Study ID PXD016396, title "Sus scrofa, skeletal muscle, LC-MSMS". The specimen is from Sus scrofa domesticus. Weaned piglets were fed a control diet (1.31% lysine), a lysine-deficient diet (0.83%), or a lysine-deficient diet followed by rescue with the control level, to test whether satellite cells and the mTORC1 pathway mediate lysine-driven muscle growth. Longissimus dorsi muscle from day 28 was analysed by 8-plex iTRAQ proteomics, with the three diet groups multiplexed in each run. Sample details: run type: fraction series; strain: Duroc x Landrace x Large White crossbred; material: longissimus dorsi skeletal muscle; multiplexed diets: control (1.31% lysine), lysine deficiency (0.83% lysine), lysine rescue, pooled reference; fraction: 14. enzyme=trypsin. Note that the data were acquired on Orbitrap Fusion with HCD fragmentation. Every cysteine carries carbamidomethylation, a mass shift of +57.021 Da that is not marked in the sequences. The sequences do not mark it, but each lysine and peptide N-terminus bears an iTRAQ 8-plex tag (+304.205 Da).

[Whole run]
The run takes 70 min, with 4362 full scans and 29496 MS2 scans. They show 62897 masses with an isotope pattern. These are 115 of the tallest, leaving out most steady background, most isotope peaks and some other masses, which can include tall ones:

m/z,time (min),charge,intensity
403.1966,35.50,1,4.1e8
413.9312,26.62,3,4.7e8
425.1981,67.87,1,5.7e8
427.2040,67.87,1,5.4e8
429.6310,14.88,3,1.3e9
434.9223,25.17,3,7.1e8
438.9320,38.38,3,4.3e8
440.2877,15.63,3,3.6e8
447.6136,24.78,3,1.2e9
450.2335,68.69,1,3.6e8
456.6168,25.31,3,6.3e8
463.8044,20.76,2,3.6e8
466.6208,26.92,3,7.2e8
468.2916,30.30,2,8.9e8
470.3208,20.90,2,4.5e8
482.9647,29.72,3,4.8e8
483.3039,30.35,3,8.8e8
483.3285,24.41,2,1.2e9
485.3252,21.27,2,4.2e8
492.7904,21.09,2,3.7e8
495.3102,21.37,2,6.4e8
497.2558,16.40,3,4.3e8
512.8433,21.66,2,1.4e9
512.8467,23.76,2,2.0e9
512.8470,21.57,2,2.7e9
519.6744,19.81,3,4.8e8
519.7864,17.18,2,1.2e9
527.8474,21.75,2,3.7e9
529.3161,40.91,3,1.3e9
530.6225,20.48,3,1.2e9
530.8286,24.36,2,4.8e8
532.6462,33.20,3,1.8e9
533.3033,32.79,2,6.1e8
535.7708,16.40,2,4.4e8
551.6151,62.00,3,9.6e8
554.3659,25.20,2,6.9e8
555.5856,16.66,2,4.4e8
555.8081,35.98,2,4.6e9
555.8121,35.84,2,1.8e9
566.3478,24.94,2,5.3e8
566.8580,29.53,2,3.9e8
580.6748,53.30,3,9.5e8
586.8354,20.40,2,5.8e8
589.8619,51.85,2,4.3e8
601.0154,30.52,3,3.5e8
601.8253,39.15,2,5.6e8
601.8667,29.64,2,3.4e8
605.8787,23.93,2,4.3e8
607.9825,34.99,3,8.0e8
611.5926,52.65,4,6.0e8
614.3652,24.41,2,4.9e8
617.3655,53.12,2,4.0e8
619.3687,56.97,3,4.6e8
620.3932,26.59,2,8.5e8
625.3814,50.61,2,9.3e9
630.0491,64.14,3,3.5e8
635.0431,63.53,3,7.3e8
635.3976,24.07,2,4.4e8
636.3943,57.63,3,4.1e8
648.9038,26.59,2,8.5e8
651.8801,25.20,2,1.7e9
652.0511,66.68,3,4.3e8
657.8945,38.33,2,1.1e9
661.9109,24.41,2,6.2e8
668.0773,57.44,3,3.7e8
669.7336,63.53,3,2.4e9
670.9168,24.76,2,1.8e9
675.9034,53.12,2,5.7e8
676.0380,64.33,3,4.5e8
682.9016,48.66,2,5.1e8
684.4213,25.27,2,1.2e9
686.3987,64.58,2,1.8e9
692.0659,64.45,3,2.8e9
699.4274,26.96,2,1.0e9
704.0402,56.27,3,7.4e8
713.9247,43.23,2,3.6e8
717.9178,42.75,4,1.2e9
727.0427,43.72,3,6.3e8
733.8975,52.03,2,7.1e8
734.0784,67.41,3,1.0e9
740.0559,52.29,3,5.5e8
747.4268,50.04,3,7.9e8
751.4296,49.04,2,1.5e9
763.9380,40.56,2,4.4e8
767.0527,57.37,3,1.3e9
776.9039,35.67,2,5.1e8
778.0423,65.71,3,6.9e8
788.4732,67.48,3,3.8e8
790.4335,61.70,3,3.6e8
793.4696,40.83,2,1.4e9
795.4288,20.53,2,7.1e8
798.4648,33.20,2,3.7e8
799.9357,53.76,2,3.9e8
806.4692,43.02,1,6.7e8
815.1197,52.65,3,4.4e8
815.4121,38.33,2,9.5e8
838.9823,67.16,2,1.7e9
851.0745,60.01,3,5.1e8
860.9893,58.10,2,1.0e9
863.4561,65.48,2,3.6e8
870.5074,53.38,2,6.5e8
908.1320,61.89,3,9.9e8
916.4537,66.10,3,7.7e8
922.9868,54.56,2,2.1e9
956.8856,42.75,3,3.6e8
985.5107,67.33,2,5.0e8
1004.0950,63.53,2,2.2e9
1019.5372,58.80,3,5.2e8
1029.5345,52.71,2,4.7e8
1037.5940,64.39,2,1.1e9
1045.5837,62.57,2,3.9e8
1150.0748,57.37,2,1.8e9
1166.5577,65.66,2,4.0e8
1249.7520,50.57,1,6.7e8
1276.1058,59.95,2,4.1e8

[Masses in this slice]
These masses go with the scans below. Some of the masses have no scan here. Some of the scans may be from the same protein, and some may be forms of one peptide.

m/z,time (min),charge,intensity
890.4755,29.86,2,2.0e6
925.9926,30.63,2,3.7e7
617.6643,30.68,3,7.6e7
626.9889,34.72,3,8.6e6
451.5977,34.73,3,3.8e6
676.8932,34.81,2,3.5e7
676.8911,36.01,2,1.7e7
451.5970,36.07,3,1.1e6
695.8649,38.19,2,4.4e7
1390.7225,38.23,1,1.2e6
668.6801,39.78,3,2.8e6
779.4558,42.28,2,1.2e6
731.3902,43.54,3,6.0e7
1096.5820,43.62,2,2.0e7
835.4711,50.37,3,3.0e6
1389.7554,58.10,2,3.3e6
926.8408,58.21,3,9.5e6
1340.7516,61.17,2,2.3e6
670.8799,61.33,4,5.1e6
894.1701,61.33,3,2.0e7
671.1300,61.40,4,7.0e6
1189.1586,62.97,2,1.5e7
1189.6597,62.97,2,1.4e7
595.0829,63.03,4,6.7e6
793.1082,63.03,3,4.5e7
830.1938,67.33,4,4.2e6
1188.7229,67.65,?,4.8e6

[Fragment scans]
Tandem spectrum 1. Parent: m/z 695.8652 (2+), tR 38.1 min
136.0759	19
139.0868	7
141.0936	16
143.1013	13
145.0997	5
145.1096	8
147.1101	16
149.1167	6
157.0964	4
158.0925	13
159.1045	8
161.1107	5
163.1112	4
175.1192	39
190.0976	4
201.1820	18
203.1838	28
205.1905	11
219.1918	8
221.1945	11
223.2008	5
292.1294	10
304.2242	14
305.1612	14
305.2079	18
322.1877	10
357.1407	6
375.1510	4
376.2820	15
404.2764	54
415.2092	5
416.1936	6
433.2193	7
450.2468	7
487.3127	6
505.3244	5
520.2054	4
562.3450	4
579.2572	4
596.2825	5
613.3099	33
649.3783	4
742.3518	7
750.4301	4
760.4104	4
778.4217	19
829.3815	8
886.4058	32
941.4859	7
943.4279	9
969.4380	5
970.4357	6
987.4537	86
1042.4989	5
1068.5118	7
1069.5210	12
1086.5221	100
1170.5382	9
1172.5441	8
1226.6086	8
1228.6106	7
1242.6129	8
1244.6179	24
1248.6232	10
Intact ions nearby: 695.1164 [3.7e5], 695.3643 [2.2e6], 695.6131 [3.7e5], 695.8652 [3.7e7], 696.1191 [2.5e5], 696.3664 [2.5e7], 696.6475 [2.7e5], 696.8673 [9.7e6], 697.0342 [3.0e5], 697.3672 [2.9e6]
Peak annotations: immonium Y 136.0759, y1-NH3+ 158.0925, y1+ 175.1192, internal YQ 292.1294, y2-NH3+ 305.1612, y2+ 322.1877, internal TGSE 375.1510, a1+ 376.2820, b1+ 404.2764, y3-NH3+ 433.2193, y3+ 450.2468, b2-H2O+ 487.3127, b2+ 505.3244, b3+ 562.3450, y4-NH3+ 596.2825, y4+ 613.3099, b4+ 649.3783, y5+ 742.3518, a5+ 750.4301, b5-H2O+ 760.4104, b5+ 778.4217, y6+ 829.3815, y7+ 886.4058, b6+ 941.4859, y8-H2O+ 969.4380, y8-NH3+ 970.4357, y8+ 987.4537
Best candidate: VTGSEYQFR
Confidence: near certain
Source protein: Titin (A0A480SN35)

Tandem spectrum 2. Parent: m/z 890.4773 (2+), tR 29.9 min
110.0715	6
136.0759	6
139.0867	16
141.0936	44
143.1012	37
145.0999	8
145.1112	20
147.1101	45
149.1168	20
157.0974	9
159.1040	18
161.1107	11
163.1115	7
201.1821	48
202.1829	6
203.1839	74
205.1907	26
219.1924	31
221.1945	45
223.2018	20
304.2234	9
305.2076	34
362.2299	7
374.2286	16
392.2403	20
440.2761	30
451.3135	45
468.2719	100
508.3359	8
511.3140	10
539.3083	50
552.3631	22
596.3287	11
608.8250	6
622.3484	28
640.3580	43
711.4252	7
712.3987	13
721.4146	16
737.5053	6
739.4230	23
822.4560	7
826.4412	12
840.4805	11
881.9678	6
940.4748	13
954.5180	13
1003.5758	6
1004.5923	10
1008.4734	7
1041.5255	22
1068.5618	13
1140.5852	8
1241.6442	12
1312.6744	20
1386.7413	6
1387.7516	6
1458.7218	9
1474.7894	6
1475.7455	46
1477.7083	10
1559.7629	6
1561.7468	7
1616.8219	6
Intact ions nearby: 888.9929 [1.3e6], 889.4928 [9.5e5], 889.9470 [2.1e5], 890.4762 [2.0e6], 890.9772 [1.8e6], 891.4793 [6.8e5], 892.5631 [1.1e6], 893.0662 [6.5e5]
Peak annotations: immonium Y 136.0759, a1+ 440.2761, y1+ 451.3135, b1+ 468.2719, a2+ 511.3140, b2+ 539.3083, y2+ 552.3631, b3-H2O+ 622.3484, b3+ 640.3580, y3+ 712.3987, b4-H2O+ 721.4146, b4+ 739.4230, b5-H2O+ 822.4560, y4+ 826.4412, b5+ 840.4805, p-NH3++ 881.9678, y5+ 940.4748, b6+ 954.5180, y6+ 1041.5255, b7+ 1068.5618, y7+ 1140.5852, y8+ 1241.6442, y9+ 1312.6744
Best candidate: YATVTNNCTK
Confidence: near certain
Source protein: Titin (A0A480SN35)

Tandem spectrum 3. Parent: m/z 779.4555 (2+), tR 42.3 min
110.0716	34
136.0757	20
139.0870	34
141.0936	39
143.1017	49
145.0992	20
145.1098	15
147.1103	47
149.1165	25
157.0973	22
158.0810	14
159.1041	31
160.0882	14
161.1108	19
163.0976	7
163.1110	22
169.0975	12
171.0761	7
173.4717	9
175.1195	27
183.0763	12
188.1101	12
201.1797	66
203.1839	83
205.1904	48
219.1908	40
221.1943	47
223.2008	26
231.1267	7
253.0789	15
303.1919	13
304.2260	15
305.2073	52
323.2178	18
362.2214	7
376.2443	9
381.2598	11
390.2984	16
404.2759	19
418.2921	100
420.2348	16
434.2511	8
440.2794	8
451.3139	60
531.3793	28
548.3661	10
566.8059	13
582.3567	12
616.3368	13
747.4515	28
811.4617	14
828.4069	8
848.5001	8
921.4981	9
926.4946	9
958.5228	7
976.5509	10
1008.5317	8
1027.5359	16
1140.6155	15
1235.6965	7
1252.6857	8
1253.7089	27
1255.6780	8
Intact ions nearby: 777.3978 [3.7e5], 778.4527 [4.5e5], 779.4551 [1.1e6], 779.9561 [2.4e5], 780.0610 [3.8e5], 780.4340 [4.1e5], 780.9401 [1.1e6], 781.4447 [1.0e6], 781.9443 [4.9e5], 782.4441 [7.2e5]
Peak annotations: a1+ 390.2984, b1+ 418.2921, y1+ 451.3139, b2+ 531.3793, y2+ 582.3567, b4+ 747.4515, y4+ 811.4617, b5+ 848.5001, y5+ 926.4946, b6+ 976.5509, y6+ 1027.5359, y7+ 1140.6155
Best candidate: LITDTQMK
Confidence: near certain
Source protein: Titin (A0A480SN35)

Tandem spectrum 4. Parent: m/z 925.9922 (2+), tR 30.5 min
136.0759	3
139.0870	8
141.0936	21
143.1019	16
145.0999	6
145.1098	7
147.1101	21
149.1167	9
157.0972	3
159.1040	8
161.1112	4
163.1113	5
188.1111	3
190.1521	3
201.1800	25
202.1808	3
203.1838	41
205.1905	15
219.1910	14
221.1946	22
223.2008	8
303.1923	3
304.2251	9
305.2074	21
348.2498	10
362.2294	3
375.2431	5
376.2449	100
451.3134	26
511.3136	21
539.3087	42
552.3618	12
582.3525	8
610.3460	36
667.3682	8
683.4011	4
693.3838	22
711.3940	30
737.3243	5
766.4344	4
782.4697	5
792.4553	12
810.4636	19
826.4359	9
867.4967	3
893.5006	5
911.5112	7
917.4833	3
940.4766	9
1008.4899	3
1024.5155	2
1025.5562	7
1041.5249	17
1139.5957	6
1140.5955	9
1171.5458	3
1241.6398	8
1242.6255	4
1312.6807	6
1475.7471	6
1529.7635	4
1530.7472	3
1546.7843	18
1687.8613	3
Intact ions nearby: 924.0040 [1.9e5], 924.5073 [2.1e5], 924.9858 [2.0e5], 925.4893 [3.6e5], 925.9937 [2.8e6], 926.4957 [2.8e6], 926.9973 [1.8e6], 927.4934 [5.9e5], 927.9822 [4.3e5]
Relative to scan 2, this peptide measures about 71.03 Da heavier. Shared peaks include that scan's y1+, y2+, y4+, y5+, y6+, y7+, y8+ and y9+. Shifted by that mass: that scan's b1+ to 539.3087 (b2+ here), b2+ to 610.3460 (b3+ here), b3+ to 711.3940 (b4+ here), b4+ to 810.4636 (b5+ here), b5+ to 911.5112 (b6+ here).
Peak annotations: immonium Y 136.0759, a1+ 348.2498, b1+ 376.2449, y1+ 451.3134, a2+ 511.3136, b2+ 539.3087, y2+ 552.3618, a3+ 582.3525, b3+ 610.3460, a4+ 683.4011, b4-H2O+ 693.3838, b4+ 711.3940, a5+ 782.4697, b5-H2O+ 792.4553, b5+ 810.4636, y4+ 826.4359, b6-H2O+ 893.5006, b6+ 911.5112, p-NH3++ 917.4833, y5+ 940.4766, b7+ 1025.5562, y6+ 1041.5249, b8+ 1139.5957, y7+ 1140.5955, y8+ 1241.6398, y9+ 1312.6807, y10+ 1475.7471
Best candidate: AYATVTNNCTK
Confidence: near certain
Source protein: Titin (A0A480SN35)

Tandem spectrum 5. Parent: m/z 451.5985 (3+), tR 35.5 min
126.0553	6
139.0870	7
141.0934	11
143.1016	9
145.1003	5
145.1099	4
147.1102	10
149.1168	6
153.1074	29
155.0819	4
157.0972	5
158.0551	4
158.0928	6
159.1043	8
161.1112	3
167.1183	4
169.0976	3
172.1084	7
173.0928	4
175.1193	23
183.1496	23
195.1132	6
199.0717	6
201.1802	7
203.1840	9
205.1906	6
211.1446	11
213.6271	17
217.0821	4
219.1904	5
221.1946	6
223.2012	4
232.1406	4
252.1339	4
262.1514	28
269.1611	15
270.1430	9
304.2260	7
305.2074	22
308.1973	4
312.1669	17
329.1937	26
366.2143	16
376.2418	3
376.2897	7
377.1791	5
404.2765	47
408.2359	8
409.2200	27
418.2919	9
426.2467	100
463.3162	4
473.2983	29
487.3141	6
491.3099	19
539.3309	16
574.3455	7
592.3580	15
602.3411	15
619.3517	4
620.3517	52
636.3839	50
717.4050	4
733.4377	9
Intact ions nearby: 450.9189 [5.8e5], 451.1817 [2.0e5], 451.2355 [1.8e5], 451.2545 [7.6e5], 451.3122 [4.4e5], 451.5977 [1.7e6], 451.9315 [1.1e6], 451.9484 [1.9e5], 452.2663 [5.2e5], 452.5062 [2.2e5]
Peak annotations: internal PG 155.0819, y1-NH3+ 158.0928, internal PP-CO 167.1183, y1+ 175.1193, internal PL-CO 183.1496, internal PP 195.1132, internal SE-H2O 199.0717, internal PL 211.1446, y4++ 213.6271, internal SE 217.0821, y2+ 232.1406, internal PPG 252.1339, internal PPL 308.1973, y3-NH3+ 312.1669, y3+ 329.1937, a1+ 376.2897, y4-H2O+ 408.2359, y4-NH3+ 409.2200, y4+ 426.2467, a2+ 463.3162, b2-H2O+ 473.2983, b2+ 491.3099, y5+ 539.3309, a3+ 592.3580, b3-H2O+ 602.3411, y6-NH3+ 619.3517, b3+ 620.3517, y6+ 636.3839, b4+ 717.4050, y7+ 733.4377
Best candidate: VSEPPLPPGR
Confidence: near certain
Source protein: Titin (A0A480SN35)

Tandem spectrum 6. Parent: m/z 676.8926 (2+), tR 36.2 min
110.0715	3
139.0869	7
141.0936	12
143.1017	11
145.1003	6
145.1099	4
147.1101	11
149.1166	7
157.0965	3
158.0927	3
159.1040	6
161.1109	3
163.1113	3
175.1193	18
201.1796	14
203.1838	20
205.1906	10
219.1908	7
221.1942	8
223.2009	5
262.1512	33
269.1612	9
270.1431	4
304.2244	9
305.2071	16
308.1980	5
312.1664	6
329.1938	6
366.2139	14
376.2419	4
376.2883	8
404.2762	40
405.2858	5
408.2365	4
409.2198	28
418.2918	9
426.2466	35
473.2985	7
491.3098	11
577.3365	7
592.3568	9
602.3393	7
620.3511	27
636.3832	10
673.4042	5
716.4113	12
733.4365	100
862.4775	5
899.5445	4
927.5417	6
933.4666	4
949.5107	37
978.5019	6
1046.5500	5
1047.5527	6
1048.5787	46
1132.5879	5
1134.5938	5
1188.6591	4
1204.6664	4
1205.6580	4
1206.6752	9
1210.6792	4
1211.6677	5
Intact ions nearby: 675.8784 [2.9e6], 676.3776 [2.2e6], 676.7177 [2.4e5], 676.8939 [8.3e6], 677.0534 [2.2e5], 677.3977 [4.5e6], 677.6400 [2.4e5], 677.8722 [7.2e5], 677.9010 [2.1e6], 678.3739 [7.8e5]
Same neutral mass as scan 5, in a different charge state. Recurring here: scan 5's b2+, b3+, y1+, y3+, y4+, y6+ and y7+.
Peak annotations: y1-NH3+ 158.0927, y1+ 175.1193, internal PPL 308.1980, y3-NH3+ 312.1664, y3+ 329.1938, a1+ 376.2883, y4-H2O+ 408.2365, y4-NH3+ 409.2198, y4+ 426.2466, b2-H2O+ 473.2985, b2+ 491.3098, a3+ 592.3568, b3-H2O+ 602.3393, b3+ 620.3511, y6+ 636.3832, y7-NH3+ 716.4113, y7+ 733.4365, y8+ 862.4775, a6+ 899.5445, b6+ 927.5417, y9+ 949.5107
Best candidate: VSEPPLPPGR
Confidence: near certain
Source protein: Titin (A0A480SN35)

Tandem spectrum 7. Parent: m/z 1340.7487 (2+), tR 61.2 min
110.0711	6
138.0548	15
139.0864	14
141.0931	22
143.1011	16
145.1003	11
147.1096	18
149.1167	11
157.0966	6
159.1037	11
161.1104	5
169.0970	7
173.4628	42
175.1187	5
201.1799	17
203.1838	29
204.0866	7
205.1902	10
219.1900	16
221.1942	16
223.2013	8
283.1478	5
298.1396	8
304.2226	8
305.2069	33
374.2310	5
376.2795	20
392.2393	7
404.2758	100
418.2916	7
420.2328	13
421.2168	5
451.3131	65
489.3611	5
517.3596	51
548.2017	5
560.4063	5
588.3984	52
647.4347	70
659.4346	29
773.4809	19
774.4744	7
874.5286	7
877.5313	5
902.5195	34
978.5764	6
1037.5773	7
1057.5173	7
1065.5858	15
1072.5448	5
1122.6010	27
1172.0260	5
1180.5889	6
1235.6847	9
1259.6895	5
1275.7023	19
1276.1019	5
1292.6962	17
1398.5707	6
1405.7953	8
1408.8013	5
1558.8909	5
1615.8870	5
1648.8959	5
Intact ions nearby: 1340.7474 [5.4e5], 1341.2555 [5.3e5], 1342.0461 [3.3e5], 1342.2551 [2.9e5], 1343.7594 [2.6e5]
Peak annotations: internal PA 169.0970, internal PAE 298.1396, a1+ 376.2795, b1+ 404.2758, y1+ 451.3131, a2+ 489.3611, b2+ 517.3596, a3+ 560.4063, b3+ 588.3984, y3+ 647.4347, b4+ 659.4346, b5+ 773.4809, a6+ 874.5286, y5+ 877.5313, b6+ 902.5195, y6+ 978.5764, b7+ 1065.5858, b8+ 1122.6010, b9+ 1235.6847, y9+ 1275.7023, b10+ 1292.6962, b11+ 1405.7953, y12+ 1558.8909, y13+ 1615.8870
Best candidate: VLAANEYGIGLPAETTEPVK
Confidence: near certain
Source protein: Titin (A0A480SN35)

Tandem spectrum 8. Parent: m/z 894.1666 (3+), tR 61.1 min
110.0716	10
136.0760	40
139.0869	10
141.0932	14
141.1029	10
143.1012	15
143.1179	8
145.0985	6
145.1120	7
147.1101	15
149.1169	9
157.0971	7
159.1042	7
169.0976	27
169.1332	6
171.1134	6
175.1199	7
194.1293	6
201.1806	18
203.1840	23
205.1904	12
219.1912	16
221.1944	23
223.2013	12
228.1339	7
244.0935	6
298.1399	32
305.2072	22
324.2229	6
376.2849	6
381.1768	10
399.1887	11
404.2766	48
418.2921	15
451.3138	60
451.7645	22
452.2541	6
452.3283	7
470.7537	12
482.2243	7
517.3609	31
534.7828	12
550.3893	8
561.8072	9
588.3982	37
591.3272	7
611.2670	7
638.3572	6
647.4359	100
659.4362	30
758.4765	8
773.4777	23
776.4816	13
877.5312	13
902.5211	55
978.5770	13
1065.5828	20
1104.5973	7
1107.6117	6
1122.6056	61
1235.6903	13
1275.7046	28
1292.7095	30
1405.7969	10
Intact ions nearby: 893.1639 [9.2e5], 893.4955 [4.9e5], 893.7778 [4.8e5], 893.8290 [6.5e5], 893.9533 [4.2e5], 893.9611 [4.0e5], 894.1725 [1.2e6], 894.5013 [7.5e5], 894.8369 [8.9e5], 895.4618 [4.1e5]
Same neutral mass as scan 7, at another charge and at about the same time. The peaks in common include that scan's b9+, b10+, b11+, y1+, y3+, y5+, y6+ and y9+.
Peak annotations: immonium Y 136.0760, internal PA-CO 141.1029, internal GI-CO 143.1179, internal PA 169.0976, internal GI 171.1134, internal GIG 228.1339, internal NE 244.0935, internal PAE 298.1399, y3++ 324.2229, a1+ 376.2849, internal PAET 399.1887, b1+ 404.2766, y1+ 451.3138, b2+ 517.3609, y2+ 550.3893, b3+ 588.3982, y9++ 638.3572, y3+ 647.4359, b4+ 659.4362, y4-H2O+ 758.4765, b5+ 773.4777, y4+ 776.4816, y5+ 877.5312, b6+ 902.5211, y6+ 978.5770, b7+ 1065.5828, b8-H2O+ 1104.5973, y7+ 1107.6117, b8+ 1122.6056, b9+ 1235.6903, y9+ 1275.7046, b10+ 1292.7095, b11+ 1405.7969
Best candidate: VLAANEYGIGLPAETTEPVK
Confidence: near certain
Source protein: Titin (A0A480SN35)

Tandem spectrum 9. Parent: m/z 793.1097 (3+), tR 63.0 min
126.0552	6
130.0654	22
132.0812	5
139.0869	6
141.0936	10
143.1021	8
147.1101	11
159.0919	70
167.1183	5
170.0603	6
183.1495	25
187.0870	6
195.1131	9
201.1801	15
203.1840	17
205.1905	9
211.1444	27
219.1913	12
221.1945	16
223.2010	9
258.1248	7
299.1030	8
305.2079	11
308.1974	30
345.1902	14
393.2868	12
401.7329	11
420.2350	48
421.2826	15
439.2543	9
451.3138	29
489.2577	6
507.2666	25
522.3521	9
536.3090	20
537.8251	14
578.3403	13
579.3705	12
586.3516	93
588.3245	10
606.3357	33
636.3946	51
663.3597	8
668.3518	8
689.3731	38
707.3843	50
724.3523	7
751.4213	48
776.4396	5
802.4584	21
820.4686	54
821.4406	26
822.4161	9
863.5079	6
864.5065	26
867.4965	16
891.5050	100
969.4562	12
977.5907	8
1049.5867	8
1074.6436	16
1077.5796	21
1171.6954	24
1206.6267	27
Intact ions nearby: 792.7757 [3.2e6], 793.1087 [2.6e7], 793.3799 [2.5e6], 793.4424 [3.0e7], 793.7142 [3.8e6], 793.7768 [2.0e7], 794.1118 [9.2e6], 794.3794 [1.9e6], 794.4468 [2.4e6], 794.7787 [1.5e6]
Peak annotations: immonium W 159.0919, internal PP-CO 167.1183, internal PL-CO 183.1495, internal PP 195.1131, internal PL 211.1444, internal AW 258.1248, internal PPL 308.1974, b1+ 420.2350, internal PLID 439.2543, y1+ 451.3138, b2-H2O+ 489.2577, b2+ 507.2666, y2+ 522.3521, internal PPLID 536.3090, y8++ 537.8251, a3+ 578.3403, y3+ 579.3705, y9++ 586.3516, b3-H2O+ 588.3245, b3+ 606.3357, y4+ 636.3946, b4-H2O+ 689.3731, b4+ 707.3843, y5+ 751.4213, b5-H2O+ 802.4584, b5+ 820.4686, a6+ 863.5079, y6+ 864.5065, b6+ 891.5050, y7+ 977.5907, a7+ 1049.5867, y8+ 1074.6436, b7+ 1077.5796, y9+ 1171.6954, b8+ 1206.6267
Best candidate: DSVTLAWEPPLIDGGAK
Confidence: near certain
Source protein: Titin (A0A480SN35)

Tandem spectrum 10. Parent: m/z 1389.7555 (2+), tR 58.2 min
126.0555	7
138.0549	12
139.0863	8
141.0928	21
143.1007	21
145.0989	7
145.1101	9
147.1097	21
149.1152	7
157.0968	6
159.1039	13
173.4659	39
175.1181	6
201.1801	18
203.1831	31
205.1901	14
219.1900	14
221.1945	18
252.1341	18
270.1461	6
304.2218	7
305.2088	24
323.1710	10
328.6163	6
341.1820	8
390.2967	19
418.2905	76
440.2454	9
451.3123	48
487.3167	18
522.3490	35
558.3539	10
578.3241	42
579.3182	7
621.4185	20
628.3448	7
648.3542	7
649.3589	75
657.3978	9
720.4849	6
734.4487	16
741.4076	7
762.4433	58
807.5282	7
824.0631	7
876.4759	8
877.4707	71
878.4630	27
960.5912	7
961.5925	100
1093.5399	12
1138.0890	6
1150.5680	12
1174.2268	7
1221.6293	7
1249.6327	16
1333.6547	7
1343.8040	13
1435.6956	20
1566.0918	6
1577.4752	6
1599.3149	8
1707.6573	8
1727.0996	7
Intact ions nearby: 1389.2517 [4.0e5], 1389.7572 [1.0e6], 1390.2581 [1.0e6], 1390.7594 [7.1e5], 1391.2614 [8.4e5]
Peak annotations: internal GV 157.0968, cleaved tag 305.2088, internal PGSV 341.1820, a1+ 390.2967, b1+ 418.2905, internal PGSVV 440.2454, y1+ 451.3123, y2+ 522.3490, b2+ 578.3241, y3+ 621.4185, b3+ 649.3589, y4+ 720.4849, a4+ 734.4487, b4+ 762.4433, y5+ 807.5282, b5+ 877.4707, y7+ 961.5925, b7+ 1093.5399, b8+ 1150.5680, a9+ 1221.6293, b9+ 1249.6327, y11+ 1343.8040, b11+ 1435.6956
Best candidate: ICAIN(deam)SEGVGEPATIPGSVVAK
Confidence: near certain
Source protein: Titin (A0A480SN35)

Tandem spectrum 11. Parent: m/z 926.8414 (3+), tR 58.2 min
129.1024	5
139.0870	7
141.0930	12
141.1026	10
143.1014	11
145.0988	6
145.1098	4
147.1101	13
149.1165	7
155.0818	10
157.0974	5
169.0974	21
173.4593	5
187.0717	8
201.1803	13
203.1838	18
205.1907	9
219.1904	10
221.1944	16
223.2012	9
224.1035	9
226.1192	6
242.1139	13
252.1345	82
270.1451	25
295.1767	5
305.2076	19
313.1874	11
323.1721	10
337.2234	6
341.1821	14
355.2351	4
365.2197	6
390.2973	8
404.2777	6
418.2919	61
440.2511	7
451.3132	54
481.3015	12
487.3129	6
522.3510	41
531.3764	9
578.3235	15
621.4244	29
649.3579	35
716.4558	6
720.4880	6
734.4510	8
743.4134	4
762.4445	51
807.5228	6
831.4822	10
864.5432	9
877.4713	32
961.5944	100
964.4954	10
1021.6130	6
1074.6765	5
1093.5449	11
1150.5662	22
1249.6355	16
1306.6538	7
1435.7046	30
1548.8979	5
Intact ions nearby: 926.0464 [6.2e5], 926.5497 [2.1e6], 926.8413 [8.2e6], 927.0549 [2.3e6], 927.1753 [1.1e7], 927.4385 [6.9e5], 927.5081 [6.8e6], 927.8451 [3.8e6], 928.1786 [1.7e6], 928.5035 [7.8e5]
The same neutral mass as scan 10, at another charge and at about the same time. Recurring here: that scan's b9+, b11+, y1+, y2+, y3+, y4+, y5+ and y7+.
Peak annotations: internal GV-CO 129.1024, internal PA-CO 141.1026, internal PG 155.0818, internal GV 157.0974, internal PA 169.0974, internal EG 187.0717, internal PGS-H2O 224.1035, internal PGS 242.1139, internal PAT-H2O 252.1345, internal PAT 270.1451, internal PGSV 341.1821, a1+ 390.2973, b1+ 418.2919, internal PGSVV 440.2511, y1+ 451.3132, y7++ 481.3015, y2+ 522.3510, b2+ 578.3235, y3+ 621.4244, b3+ 649.3579, y4+ 720.4880, a4+ 734.4510, b4+ 762.4445, y5+ 807.5228, y6+ 864.5432, b5+ 877.4713, y7+ 961.5944, b6+ 964.4954, y8+ 1074.6765, b7+ 1093.5449, b8+ 1150.5662, b9+ 1249.6355, b10+ 1306.6538, b11+ 1435.7046
Best candidate: ICAIN(deam)SEGVGEPATIPGSVVAK
Confidence: near certain
Source protein: Titin (A0A480SN35)

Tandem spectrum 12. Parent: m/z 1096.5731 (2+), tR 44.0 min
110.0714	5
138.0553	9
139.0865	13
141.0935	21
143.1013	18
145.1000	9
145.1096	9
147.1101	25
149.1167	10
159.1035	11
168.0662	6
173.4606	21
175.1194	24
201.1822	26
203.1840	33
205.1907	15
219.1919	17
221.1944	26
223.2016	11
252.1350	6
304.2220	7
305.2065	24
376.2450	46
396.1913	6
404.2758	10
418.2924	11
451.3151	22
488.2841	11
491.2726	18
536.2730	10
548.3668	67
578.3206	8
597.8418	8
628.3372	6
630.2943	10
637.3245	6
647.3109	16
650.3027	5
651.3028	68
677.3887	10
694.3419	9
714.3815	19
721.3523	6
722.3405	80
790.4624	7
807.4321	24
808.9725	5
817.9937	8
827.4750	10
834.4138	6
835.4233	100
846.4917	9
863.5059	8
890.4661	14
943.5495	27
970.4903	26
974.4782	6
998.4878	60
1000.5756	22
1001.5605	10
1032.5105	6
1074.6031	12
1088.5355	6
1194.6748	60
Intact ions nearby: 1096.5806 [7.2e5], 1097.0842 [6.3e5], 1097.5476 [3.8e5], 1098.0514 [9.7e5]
Peak annotations: internal PPG 252.1350, b1+ 376.2450, y1+ 451.3151, b2+ 536.2730, y2+ 548.3668, y9++ 597.8418, b3+ 651.3028, a4+ 694.3419, b4+ 722.3405, a5+ 807.4321, b5+ 835.4233, y5+ 846.4917, y6+ 943.5495, a6+ 970.4903, b6+ 998.4878, y7+ 1000.5756, y9+ 1194.6748
Best candidate: ACDALYPPGPPSNPK
Confidence: near certain
Source protein: Titin (A0A480SN35)

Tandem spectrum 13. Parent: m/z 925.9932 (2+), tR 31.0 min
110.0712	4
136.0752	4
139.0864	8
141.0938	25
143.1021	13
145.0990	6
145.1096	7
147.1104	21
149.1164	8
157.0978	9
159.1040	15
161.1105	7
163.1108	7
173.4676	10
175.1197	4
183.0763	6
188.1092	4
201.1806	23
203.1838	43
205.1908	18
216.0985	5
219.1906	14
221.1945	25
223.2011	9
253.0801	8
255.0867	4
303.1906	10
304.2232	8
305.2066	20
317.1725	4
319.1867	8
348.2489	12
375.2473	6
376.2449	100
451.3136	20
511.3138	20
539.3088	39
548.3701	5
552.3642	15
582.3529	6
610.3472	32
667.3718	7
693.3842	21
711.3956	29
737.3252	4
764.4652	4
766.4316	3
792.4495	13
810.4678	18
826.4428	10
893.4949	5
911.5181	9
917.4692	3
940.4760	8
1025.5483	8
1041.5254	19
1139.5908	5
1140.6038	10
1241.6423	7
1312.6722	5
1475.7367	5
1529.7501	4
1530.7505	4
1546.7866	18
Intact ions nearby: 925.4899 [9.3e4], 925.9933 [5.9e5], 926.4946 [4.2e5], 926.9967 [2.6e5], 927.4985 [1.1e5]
Same precursor as scan 4 and at about the same time. Shared peaks include scan 4's y2+, y4+, y5+, y6+, y7+, y8+, y9+ and y10+.
Peak annotations: immonium Y 136.0752, internal TN 216.0985, a1+ 348.2489, b1+ 376.2449, y1+ 451.3136, a2+ 511.3138, b2+ 539.3088, y2+ 552.3642, a3+ 582.3529, b3+ 610.3472, b4-H2O+ 693.3842, b4+ 711.3956, b5-H2O+ 792.4495, b5+ 810.4678, y4+ 826.4428, b6-H2O+ 893.4949, b6+ 911.5181, p-NH3++ 917.4692, y5+ 940.4760, b7+ 1025.5483, y6+ 1041.5254, b8+ 1139.5908, y7+ 1140.6038, y8+ 1241.6423, y9+ 1312.6722, y10+ 1475.7367
Best candidate: AYATVTNNCTK
Confidence: near certain
Source protein: Titin (A0A480SN35)

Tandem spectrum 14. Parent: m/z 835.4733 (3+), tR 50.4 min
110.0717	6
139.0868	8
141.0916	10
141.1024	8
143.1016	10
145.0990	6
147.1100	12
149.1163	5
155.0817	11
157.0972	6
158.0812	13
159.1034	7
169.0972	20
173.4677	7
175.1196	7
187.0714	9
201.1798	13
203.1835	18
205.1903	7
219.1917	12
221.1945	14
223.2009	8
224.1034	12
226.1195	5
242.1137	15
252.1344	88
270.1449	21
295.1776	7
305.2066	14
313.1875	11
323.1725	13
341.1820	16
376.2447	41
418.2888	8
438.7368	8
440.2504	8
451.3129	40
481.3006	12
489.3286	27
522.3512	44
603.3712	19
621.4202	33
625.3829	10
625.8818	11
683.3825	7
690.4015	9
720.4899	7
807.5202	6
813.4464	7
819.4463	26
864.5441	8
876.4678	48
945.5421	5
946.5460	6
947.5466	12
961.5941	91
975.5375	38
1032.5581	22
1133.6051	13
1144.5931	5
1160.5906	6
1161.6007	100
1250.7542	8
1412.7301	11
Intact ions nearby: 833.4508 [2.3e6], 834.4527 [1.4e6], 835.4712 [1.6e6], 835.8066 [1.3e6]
Against scan 10, the neutral mass is about 274.10 Da lighter. The peaks in common include scan 10's y1+, y2+, y3+, y4+, y5+ and y7+. Moved by the same mass: scan 10's b5+ to 603.3712 (b3+ here), b7+ to 819.4463 (b5+ here), b8+ to 876.4678 (b6+ here), b9+ to 975.5375 (b7+ here), b11+ to 1161.6007 (b9+ here).
Peak annotations: internal PA-CO 141.1024, internal PG 155.0817, internal GV 157.0972, internal PA 169.0972, internal EG 187.0714, internal PGS-H2O 224.1034, internal PGS 242.1137, internal PAT-H2O 252.1344, internal PAT 270.1449, internal PGSV 341.1820, b1+ 376.2447, internal PGSVV 440.2504, y1+ 451.3129, y7++ 481.3006, b2+ 489.3286, y2+ 522.3512, b3+ 603.3712, y3+ 621.4202, b4+ 690.4015, y4+ 720.4899, y5+ 807.5202, b5+ 819.4463, y6+ 864.5441, b6+ 876.4678, a7+ 947.5466, y7+ 961.5941, b7+ 975.5375, b8+ 1032.5581, a9+ 1133.6051, b9+ 1161.6007, b12-H2O+ 1412.7301
Best candidate: AINSEGVGEPATIPGSVVAK
Confidence: near certain
Source protein: Titin (A0A480SN35)

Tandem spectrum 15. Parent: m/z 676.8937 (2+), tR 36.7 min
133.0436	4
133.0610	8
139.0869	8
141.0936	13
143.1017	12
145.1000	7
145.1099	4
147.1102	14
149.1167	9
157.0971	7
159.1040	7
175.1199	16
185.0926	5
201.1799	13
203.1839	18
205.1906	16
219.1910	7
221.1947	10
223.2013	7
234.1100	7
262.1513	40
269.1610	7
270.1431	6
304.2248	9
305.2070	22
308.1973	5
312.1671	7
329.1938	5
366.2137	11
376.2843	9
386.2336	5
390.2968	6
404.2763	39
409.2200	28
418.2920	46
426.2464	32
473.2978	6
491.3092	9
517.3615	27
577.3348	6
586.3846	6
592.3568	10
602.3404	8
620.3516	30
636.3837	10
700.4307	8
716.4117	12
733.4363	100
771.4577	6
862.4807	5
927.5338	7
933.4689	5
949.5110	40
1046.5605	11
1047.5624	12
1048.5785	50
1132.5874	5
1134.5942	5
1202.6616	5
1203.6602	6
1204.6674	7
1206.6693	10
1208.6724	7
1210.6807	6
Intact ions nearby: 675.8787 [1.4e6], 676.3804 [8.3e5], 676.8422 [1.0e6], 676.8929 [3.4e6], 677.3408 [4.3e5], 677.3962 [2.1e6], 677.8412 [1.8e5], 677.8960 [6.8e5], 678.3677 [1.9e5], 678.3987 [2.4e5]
The same neutral mass as scan 5, at another charge. Shared peaks include that scan's b2+, b3+, y1+, y3+, y4+, y6+ and y7+.
Peak annotations: y1+ 175.1199, internal PPL 308.1973, y3-NH3+ 312.1671, y3+ 329.1938, a1+ 376.2843, b1+ 404.2763, y4-NH3+ 409.2200, y4+ 426.2464, b2-H2O+ 473.2978, b2+ 491.3092, a3+ 592.3568, b3-H2O+ 602.3404, b3+ 620.3516, y6+ 636.3837, y7-NH3+ 716.4117, y7+ 733.4363, y8+ 862.4807, b6+ 927.5338, y9+ 949.5110
Best candidate: VSEPPLPPGR
Confidence: near certain
Source protein: Titin (A0A480SN35)

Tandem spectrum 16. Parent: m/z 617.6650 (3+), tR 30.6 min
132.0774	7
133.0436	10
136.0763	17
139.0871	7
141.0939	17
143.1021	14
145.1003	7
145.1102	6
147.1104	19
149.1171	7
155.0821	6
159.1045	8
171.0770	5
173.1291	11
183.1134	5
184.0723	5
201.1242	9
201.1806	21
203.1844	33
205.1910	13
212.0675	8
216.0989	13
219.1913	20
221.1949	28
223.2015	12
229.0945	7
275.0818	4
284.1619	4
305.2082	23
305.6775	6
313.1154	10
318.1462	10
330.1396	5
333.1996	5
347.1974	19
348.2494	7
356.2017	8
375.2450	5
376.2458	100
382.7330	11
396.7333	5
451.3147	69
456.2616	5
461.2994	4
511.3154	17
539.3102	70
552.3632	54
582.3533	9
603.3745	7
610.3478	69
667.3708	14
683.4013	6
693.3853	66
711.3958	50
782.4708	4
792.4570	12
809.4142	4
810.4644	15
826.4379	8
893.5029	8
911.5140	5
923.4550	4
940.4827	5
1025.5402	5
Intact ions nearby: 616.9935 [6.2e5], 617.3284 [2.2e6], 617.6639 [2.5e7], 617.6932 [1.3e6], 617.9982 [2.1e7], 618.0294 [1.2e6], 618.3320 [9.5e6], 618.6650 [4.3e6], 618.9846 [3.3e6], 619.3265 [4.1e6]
The same neutral mass as scan 13, in a different charge state and at about the same time. Recurring here: that scan's b4+, b5+, b6+, b7+, y1+, y2+, y4+ and y5+.
Peak annotations: immonium C(cam) 133.0436, immonium Y 136.0763, internal TV-CO 173.1291, internal TV-H2O 183.1134, internal TV 201.1242, internal TN 216.0989, internal NN 229.0945, internal NC 275.0818, internal TNN 330.1396, a1+ 348.2494, b1+ 376.2458, y1+ 451.3147, a2+ 511.3154, b2+ 539.3102, y2+ 552.3632, a3+ 582.3533, b3+ 610.3478, a4+ 683.4013, b4-H2O+ 693.3853, b4+ 711.3958, a5+ 782.4708, b5-H2O+ 792.4570, y4-NH3+ 809.4142, b5+ 810.4644, y4+ 826.4379, b6-H2O+ 893.5029, b6+ 911.5140, y5-NH3+ 923.4550, y5+ 940.4827, b7+ 1025.5402
Best candidate: AYATVTNNCTK
Confidence: near certain
Source protein: Titin (A0A480SN35)

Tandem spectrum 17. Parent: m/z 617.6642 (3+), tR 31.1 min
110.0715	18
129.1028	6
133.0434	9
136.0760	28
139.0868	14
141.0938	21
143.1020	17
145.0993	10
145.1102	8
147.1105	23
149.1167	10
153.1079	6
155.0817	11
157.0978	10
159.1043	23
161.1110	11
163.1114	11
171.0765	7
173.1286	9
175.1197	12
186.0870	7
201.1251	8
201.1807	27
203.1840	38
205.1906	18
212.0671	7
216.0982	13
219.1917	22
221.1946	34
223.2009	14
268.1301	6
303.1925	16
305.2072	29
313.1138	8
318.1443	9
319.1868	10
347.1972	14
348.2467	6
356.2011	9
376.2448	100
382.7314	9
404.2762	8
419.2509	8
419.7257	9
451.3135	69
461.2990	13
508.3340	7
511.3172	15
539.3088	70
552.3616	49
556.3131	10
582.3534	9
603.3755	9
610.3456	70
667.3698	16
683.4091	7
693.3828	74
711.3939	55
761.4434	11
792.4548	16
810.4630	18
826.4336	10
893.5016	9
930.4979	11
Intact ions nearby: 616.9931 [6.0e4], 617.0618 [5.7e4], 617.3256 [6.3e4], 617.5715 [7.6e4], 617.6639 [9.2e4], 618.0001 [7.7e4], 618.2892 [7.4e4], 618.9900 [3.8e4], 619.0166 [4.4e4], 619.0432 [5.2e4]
Same neutral mass as scan 4, at another charge. The peaks in common include scan 4's b1+, b2+, b3+, b4+, b5+, y1+, y2+ and y4+.
Peak annotations: immonium C(cam) 133.0434, immonium Y 136.0760, internal TN 216.0982, b1+ 376.2448, y1+ 451.3135, a2+ 511.3172, b2+ 539.3088, y2+ 552.3616, a3+ 582.3534, b3+ 610.3456, b4-H2O+ 693.3828, b4+ 711.3939, b5-H2O+ 792.4548, b5+ 810.4630, y4+ 826.4336, b6-H2O+ 893.5016
Best candidate: AYATVTNNCTK
Confidence: near certain
Source protein: Titin (A0A480SN35)

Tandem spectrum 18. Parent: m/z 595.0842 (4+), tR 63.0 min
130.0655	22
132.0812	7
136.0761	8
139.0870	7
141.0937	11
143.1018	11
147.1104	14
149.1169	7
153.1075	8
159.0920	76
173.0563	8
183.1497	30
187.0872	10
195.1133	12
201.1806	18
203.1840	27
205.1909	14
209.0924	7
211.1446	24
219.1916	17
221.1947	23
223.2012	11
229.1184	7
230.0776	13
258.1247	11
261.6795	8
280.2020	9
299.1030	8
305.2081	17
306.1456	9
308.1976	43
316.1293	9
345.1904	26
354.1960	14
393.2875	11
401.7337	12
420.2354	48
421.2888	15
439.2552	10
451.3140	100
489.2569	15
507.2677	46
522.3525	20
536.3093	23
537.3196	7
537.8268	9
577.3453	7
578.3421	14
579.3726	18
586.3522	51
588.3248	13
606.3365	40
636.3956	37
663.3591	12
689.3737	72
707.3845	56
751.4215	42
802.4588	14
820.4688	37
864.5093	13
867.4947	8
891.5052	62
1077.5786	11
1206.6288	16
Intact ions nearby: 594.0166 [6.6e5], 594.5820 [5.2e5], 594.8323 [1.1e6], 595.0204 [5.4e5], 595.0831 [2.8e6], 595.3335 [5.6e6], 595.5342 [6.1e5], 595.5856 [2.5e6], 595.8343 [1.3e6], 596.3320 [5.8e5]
The same neutral mass as scan 9, at another charge and at about the same time. Recurring here: scan 9's y1+, y2+, y3+, y4+, y5+, y6+, y8++ and y9++.
Peak annotations: immonium W 159.0920, internal DG 173.0563, internal PL-CO 183.1497, internal PP 195.1133, internal PL 211.1446, internal ID 229.1184, internal DGG 230.0776, internal AW 258.1247, y2++ 261.6795, internal PPL 308.1976, internal WE 316.1293, b1+ 420.2354, internal PLID 439.2552, y1+ 451.3140, b2-H2O+ 489.2569, b2+ 507.2677, y2+ 522.3525, internal PPLID 536.3093, y8++ 537.8268, y9-H2O++ 577.3453, a3+ 578.3421, y3+ 579.3726, y9++ 586.3522, b3-H2O+ 588.3248, b3+ 606.3365, y4+ 636.3956, b4-H2O+ 689.3737, b4+ 707.3845, y5+ 751.4215, b5-H2O+ 802.4588, b5+ 820.4688, y6+ 864.5093, b6+ 891.5052, b7+ 1077.5786, b8+ 1206.6288
Best candidate: DSVTLAWEPPLIDGGAK
Confidence: near certain
Source protein: Titin (A0A480SN35)

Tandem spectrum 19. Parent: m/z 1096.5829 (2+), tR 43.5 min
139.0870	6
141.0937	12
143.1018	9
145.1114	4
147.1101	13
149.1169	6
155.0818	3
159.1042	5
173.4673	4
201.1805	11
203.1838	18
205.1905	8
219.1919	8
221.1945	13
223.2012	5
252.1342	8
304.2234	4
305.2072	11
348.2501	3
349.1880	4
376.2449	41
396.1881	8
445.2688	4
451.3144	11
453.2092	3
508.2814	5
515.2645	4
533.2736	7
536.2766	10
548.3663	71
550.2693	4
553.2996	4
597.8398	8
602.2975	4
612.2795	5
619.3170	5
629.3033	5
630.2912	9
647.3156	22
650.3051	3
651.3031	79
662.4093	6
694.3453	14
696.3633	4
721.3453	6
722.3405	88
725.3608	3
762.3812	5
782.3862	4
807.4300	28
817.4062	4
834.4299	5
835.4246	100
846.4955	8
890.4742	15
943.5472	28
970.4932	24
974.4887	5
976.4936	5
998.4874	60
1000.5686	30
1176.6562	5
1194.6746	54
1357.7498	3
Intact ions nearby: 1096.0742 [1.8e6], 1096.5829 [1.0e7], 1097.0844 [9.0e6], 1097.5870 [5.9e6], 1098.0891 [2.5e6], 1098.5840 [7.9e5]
Same precursor as scan 12. Recurring here: scan 12's b6+, y1+, y2+, y5+, y6+, y7+, y9+ and y9++.
Peak annotations: internal PG 155.0818, internal PPG 252.1342, a1+ 348.2501, internal PPGP 349.1880, b1+ 376.2449, internal PPSN 396.1881, y1+ 451.3144, a2+ 508.2814, b2+ 536.2766, y2+ 548.3663, y9++ 597.8398, b3+ 651.3031, y3+ 662.4093, a4+ 694.3453, b4+ 722.3405, a5+ 807.4300, b5-H2O+ 817.4062, b5+ 835.4246, y5+ 846.4955, y6+ 943.5472, a6+ 970.4932, b6+ 998.4874, y7+ 1000.5686, y9-H2O+ 1176.6562, y9+ 1194.6746
Best candidate: ACDALYPPGPPSNPK
Confidence: near certain
Source protein: Titin (A0A480SN35)

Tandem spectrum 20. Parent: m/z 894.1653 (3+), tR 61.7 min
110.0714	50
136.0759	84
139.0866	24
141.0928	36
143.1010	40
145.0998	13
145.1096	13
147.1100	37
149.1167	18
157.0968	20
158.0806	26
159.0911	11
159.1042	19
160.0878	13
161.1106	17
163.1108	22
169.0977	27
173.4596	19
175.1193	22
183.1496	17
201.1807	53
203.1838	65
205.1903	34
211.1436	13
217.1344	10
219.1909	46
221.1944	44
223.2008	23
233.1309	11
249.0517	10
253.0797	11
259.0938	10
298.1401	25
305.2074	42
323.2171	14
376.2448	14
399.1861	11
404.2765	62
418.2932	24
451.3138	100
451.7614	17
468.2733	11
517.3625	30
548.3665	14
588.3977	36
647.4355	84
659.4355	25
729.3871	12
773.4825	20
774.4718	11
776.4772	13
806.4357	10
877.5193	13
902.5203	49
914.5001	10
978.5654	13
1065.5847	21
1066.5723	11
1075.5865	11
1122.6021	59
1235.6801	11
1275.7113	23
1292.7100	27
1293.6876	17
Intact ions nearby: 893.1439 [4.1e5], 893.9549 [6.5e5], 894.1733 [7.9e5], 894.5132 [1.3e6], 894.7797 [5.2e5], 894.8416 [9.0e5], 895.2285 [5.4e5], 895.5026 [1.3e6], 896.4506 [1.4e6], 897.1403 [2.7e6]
The same precursor as scan 8. The peaks in common include that scan's b9+, b10+, y1+, y3+, y4+, y5+, y6+ and y9+.
Peak annotations: immonium Y 136.0759, internal PAE 298.1401, internal PAET 399.1861, b1+ 404.2765, y1+ 451.3138, b2+ 517.3625, b3+ 588.3977, y3+ 647.4355, b4+ 659.4355, b5+ 773.4825, y4+ 776.4772, y5+ 877.5193, b6+ 902.5203, y6+ 978.5654, b7+ 1065.5847, b8+ 1122.6021, b9+ 1235.6801, y9+ 1275.7113, b10+ 1292.7100
Best candidate: VLAANEYGIGLPAETTEPVK
Confidence: near certain
Source protein: Titin (A0A480SN35)

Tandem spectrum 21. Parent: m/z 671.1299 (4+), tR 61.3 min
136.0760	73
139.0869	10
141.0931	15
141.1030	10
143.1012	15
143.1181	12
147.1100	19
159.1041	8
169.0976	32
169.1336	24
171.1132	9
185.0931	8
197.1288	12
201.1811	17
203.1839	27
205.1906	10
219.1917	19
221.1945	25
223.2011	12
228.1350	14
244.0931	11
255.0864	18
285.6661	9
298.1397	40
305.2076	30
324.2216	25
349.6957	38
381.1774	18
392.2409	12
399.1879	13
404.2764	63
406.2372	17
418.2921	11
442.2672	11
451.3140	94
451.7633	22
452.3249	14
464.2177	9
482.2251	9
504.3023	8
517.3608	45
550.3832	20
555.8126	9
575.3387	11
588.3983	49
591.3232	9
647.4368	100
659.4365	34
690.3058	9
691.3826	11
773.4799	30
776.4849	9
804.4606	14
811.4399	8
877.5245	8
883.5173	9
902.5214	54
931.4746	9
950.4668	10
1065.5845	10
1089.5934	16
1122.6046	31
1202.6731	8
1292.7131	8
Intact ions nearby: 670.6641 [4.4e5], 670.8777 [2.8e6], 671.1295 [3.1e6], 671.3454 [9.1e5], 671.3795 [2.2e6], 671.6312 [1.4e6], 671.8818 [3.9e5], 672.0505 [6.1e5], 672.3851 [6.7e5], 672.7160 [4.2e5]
Peak annotations: immonium Y 136.0760, internal PA-CO 141.1030, internal GI-CO 143.1181, internal PA 169.0976, internal PV-CO 169.1336, internal GI 171.1132, internal PV 197.1288, internal GIG 228.1350, internal NE 244.0931, internal PAE 298.1397, y3++ 324.2216, internal PAET 399.1879, b1+ 404.2764, y1+ 451.3140, b2+ 517.3608, y2+ 550.3832, b3+ 588.3983, y3+ 647.4368, b4+ 659.4365, b5+ 773.4799, y4+ 776.4849, y5+ 877.5245, b6+ 902.5214, b7+ 1065.5845, b8+ 1122.6046, b10+ 1292.7131
Best candidate: VLAANEYGIGLPAETTEPVK selected as M+1
Confidence: near certain
Source protein: Titin (A0A480SN35)

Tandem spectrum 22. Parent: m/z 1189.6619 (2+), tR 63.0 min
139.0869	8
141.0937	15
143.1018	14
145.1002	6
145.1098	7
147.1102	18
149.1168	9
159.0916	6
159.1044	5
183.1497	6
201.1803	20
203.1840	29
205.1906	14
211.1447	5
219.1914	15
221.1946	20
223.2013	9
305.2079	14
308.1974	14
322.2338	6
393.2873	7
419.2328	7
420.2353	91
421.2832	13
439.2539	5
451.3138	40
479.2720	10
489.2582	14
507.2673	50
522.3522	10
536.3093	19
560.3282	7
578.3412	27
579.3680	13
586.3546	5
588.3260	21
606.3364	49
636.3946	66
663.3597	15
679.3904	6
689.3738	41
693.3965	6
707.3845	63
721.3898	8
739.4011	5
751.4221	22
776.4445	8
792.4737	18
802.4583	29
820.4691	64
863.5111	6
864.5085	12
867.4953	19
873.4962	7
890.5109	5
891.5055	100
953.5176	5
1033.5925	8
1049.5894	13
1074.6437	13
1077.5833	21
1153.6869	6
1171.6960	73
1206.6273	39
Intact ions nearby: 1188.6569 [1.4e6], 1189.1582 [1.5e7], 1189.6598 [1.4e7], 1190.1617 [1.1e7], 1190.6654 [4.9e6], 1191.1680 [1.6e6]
Peak annotations: immonium W 159.0916, internal PL-CO 183.1497, internal PL 211.1447, internal PPL 308.1974, b1+ 420.2353, internal PLID 439.2539, y1+ 451.3138, a2+ 479.2720, b2-H2O+ 489.2582, b2+ 507.2673, y2+ 522.3522, internal PPLID 536.3093, a3+ 578.3412, y3+ 579.3680, y9++ 586.3546, b3-H2O+ 588.3260, b3+ 606.3364, y4+ 636.3946, a4+ 679.3904, b4-H2O+ 689.3738, b4+ 707.3845, y5+ 751.4221, a5+ 792.4737, b5-H2O+ 802.4583, b5+ 820.4691, a6+ 863.5111, y6+ 864.5085, b6-H2O+ 873.4962, b6+ 891.5055, a7+ 1049.5894, y8+ 1074.6437, b7+ 1077.5833, y9-H2O+ 1153.6869, y9+ 1171.6960, b8+ 1206.6273
Best candidate: DSVTLAWEPPLIDGGAK selected as M+1
Confidence: near certain
Source protein: Titin (A0A480SN35)

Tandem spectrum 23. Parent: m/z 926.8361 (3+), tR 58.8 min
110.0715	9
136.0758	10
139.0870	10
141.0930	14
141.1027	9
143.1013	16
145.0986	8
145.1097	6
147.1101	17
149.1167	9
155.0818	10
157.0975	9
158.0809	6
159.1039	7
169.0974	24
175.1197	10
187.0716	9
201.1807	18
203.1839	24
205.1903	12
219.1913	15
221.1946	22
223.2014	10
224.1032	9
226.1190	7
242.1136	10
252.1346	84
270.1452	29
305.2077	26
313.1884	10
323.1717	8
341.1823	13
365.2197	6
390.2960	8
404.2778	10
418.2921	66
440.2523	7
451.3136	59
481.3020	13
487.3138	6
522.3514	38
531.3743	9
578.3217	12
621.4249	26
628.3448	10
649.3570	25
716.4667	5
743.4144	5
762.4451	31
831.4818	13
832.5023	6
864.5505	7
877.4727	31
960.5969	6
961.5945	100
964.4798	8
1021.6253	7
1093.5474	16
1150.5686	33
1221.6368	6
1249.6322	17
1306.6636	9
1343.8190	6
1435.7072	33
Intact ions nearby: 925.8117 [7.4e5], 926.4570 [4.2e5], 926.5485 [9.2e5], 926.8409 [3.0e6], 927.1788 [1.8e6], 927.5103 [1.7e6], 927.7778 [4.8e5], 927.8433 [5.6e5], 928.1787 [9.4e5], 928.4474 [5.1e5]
The same neutral mass as scan 10, at another charge. Recurring here: scan 10's b8+, b9+, b11+, y1+, y2+, y3+, y7+ and y11+.
Peak annotations: internal PA-CO 141.1027, internal PG 155.0818, internal GV 157.0975, internal PA 169.0974, internal EG 187.0716, internal PGS-H2O 224.1032, internal PGS 242.1136, internal PAT-H2O 252.1346, internal PAT 270.1452, internal PGSV 341.1823, a1+ 390.2960, b1+ 418.2921, internal PGSVV 440.2523, y1+ 451.3136, y7++ 481.3020, y2+ 522.3514, b2+ 578.3217, y3+ 621.4249, b3+ 649.3570, b4+ 762.4451, y6+ 864.5505, b5+ 877.4727, y7+ 961.5945, b7+ 1093.5474, b8+ 1150.5686, a9+ 1221.6368, b9+ 1249.6322, b10+ 1306.6636, y11+ 1343.8190, b11+ 1435.7072
Best candidate: ICAIN(deam)SEGVGEPATIPGSVVAK
Confidence: near certain
Source protein: Titin (A0A480SN35)

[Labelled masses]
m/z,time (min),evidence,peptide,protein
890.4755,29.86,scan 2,YATVTNNCTK,Titin (A0A480SN35)
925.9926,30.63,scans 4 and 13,AYATVTNNCTK,Titin (A0A480SN35)
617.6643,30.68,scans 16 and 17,AYATVTNNCTK,Titin (A0A480SN35)
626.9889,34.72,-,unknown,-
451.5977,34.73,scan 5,VSEPPLPPGR,Titin (A0A480SN35)
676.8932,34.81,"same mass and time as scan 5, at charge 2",VSEPPLPPGR,Titin (A0A480SN35)
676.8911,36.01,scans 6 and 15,VSEPPLPPGR,Titin (A0A480SN35)
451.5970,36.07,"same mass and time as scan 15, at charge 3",VSEPPLPPGR,Titin (A0A480SN35)
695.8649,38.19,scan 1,VTGSEYQFR,Titin (A0A480SN35)
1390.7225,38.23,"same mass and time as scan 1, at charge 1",VTGSEYQFR,Titin (A0A480SN35)
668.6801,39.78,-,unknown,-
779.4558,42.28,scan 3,LITDTQMK,Titin (A0A480SN35)
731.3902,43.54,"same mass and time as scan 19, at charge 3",ACDALYPPGPPSNPK,Titin (A0A480SN35)
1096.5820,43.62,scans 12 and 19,ACDALYPPGPPSNPK,Titin (A0A480SN35)
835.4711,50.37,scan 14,AINSEGVGEPATIPGSVVAK,Titin (A0A480SN35)
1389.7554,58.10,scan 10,ICAIN(deam)SEGVGEPATIPGSVVAK,Titin (A0A480SN35)
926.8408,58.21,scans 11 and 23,ICAIN(deam)SEGVGEPATIPGSVVAK,Titin (A0A480SN35)
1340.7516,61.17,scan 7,VLAANEYGIGLPAETTEPVK,Titin (A0A480SN35)
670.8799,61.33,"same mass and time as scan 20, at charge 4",VLAANEYGIGLPAETTEPVK,Titin (A0A480SN35)
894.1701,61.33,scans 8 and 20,VLAANEYGIGLPAETTEPVK,Titin (A0A480SN35)
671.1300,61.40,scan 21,VLAANEYGIGLPAETTEPVK selected as M+1,Titin (A0A480SN35)
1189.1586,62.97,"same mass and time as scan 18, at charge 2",DSVTLAWEPPLIDGGAK,Titin (A0A480SN35)
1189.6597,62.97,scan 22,DSVTLAWEPPLIDGGAK selected as M+1,Titin (A0A480SN35)
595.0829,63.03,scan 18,DSVTLAWEPPLIDGGAK,Titin (A0A480SN35)
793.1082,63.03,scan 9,DSVTLAWEPPLIDGGAK,Titin (A0A480SN35)
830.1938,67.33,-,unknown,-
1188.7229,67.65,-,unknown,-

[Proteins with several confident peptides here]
- Scans 1, 2, 3, 4, 5, 6, 7, 8, 9, 10, 11, 12, 13, 14, 15, 16, 17, 18, 19, 20, 21, 22 and 23: 10 peptides of Titin (A0A480SN35). These scans cover residues 19771-19785, 19853-19874, 19988-20004, 20019-20029, 20047-20076, 20327-20335 and 20415-20422 of its 28113 residues.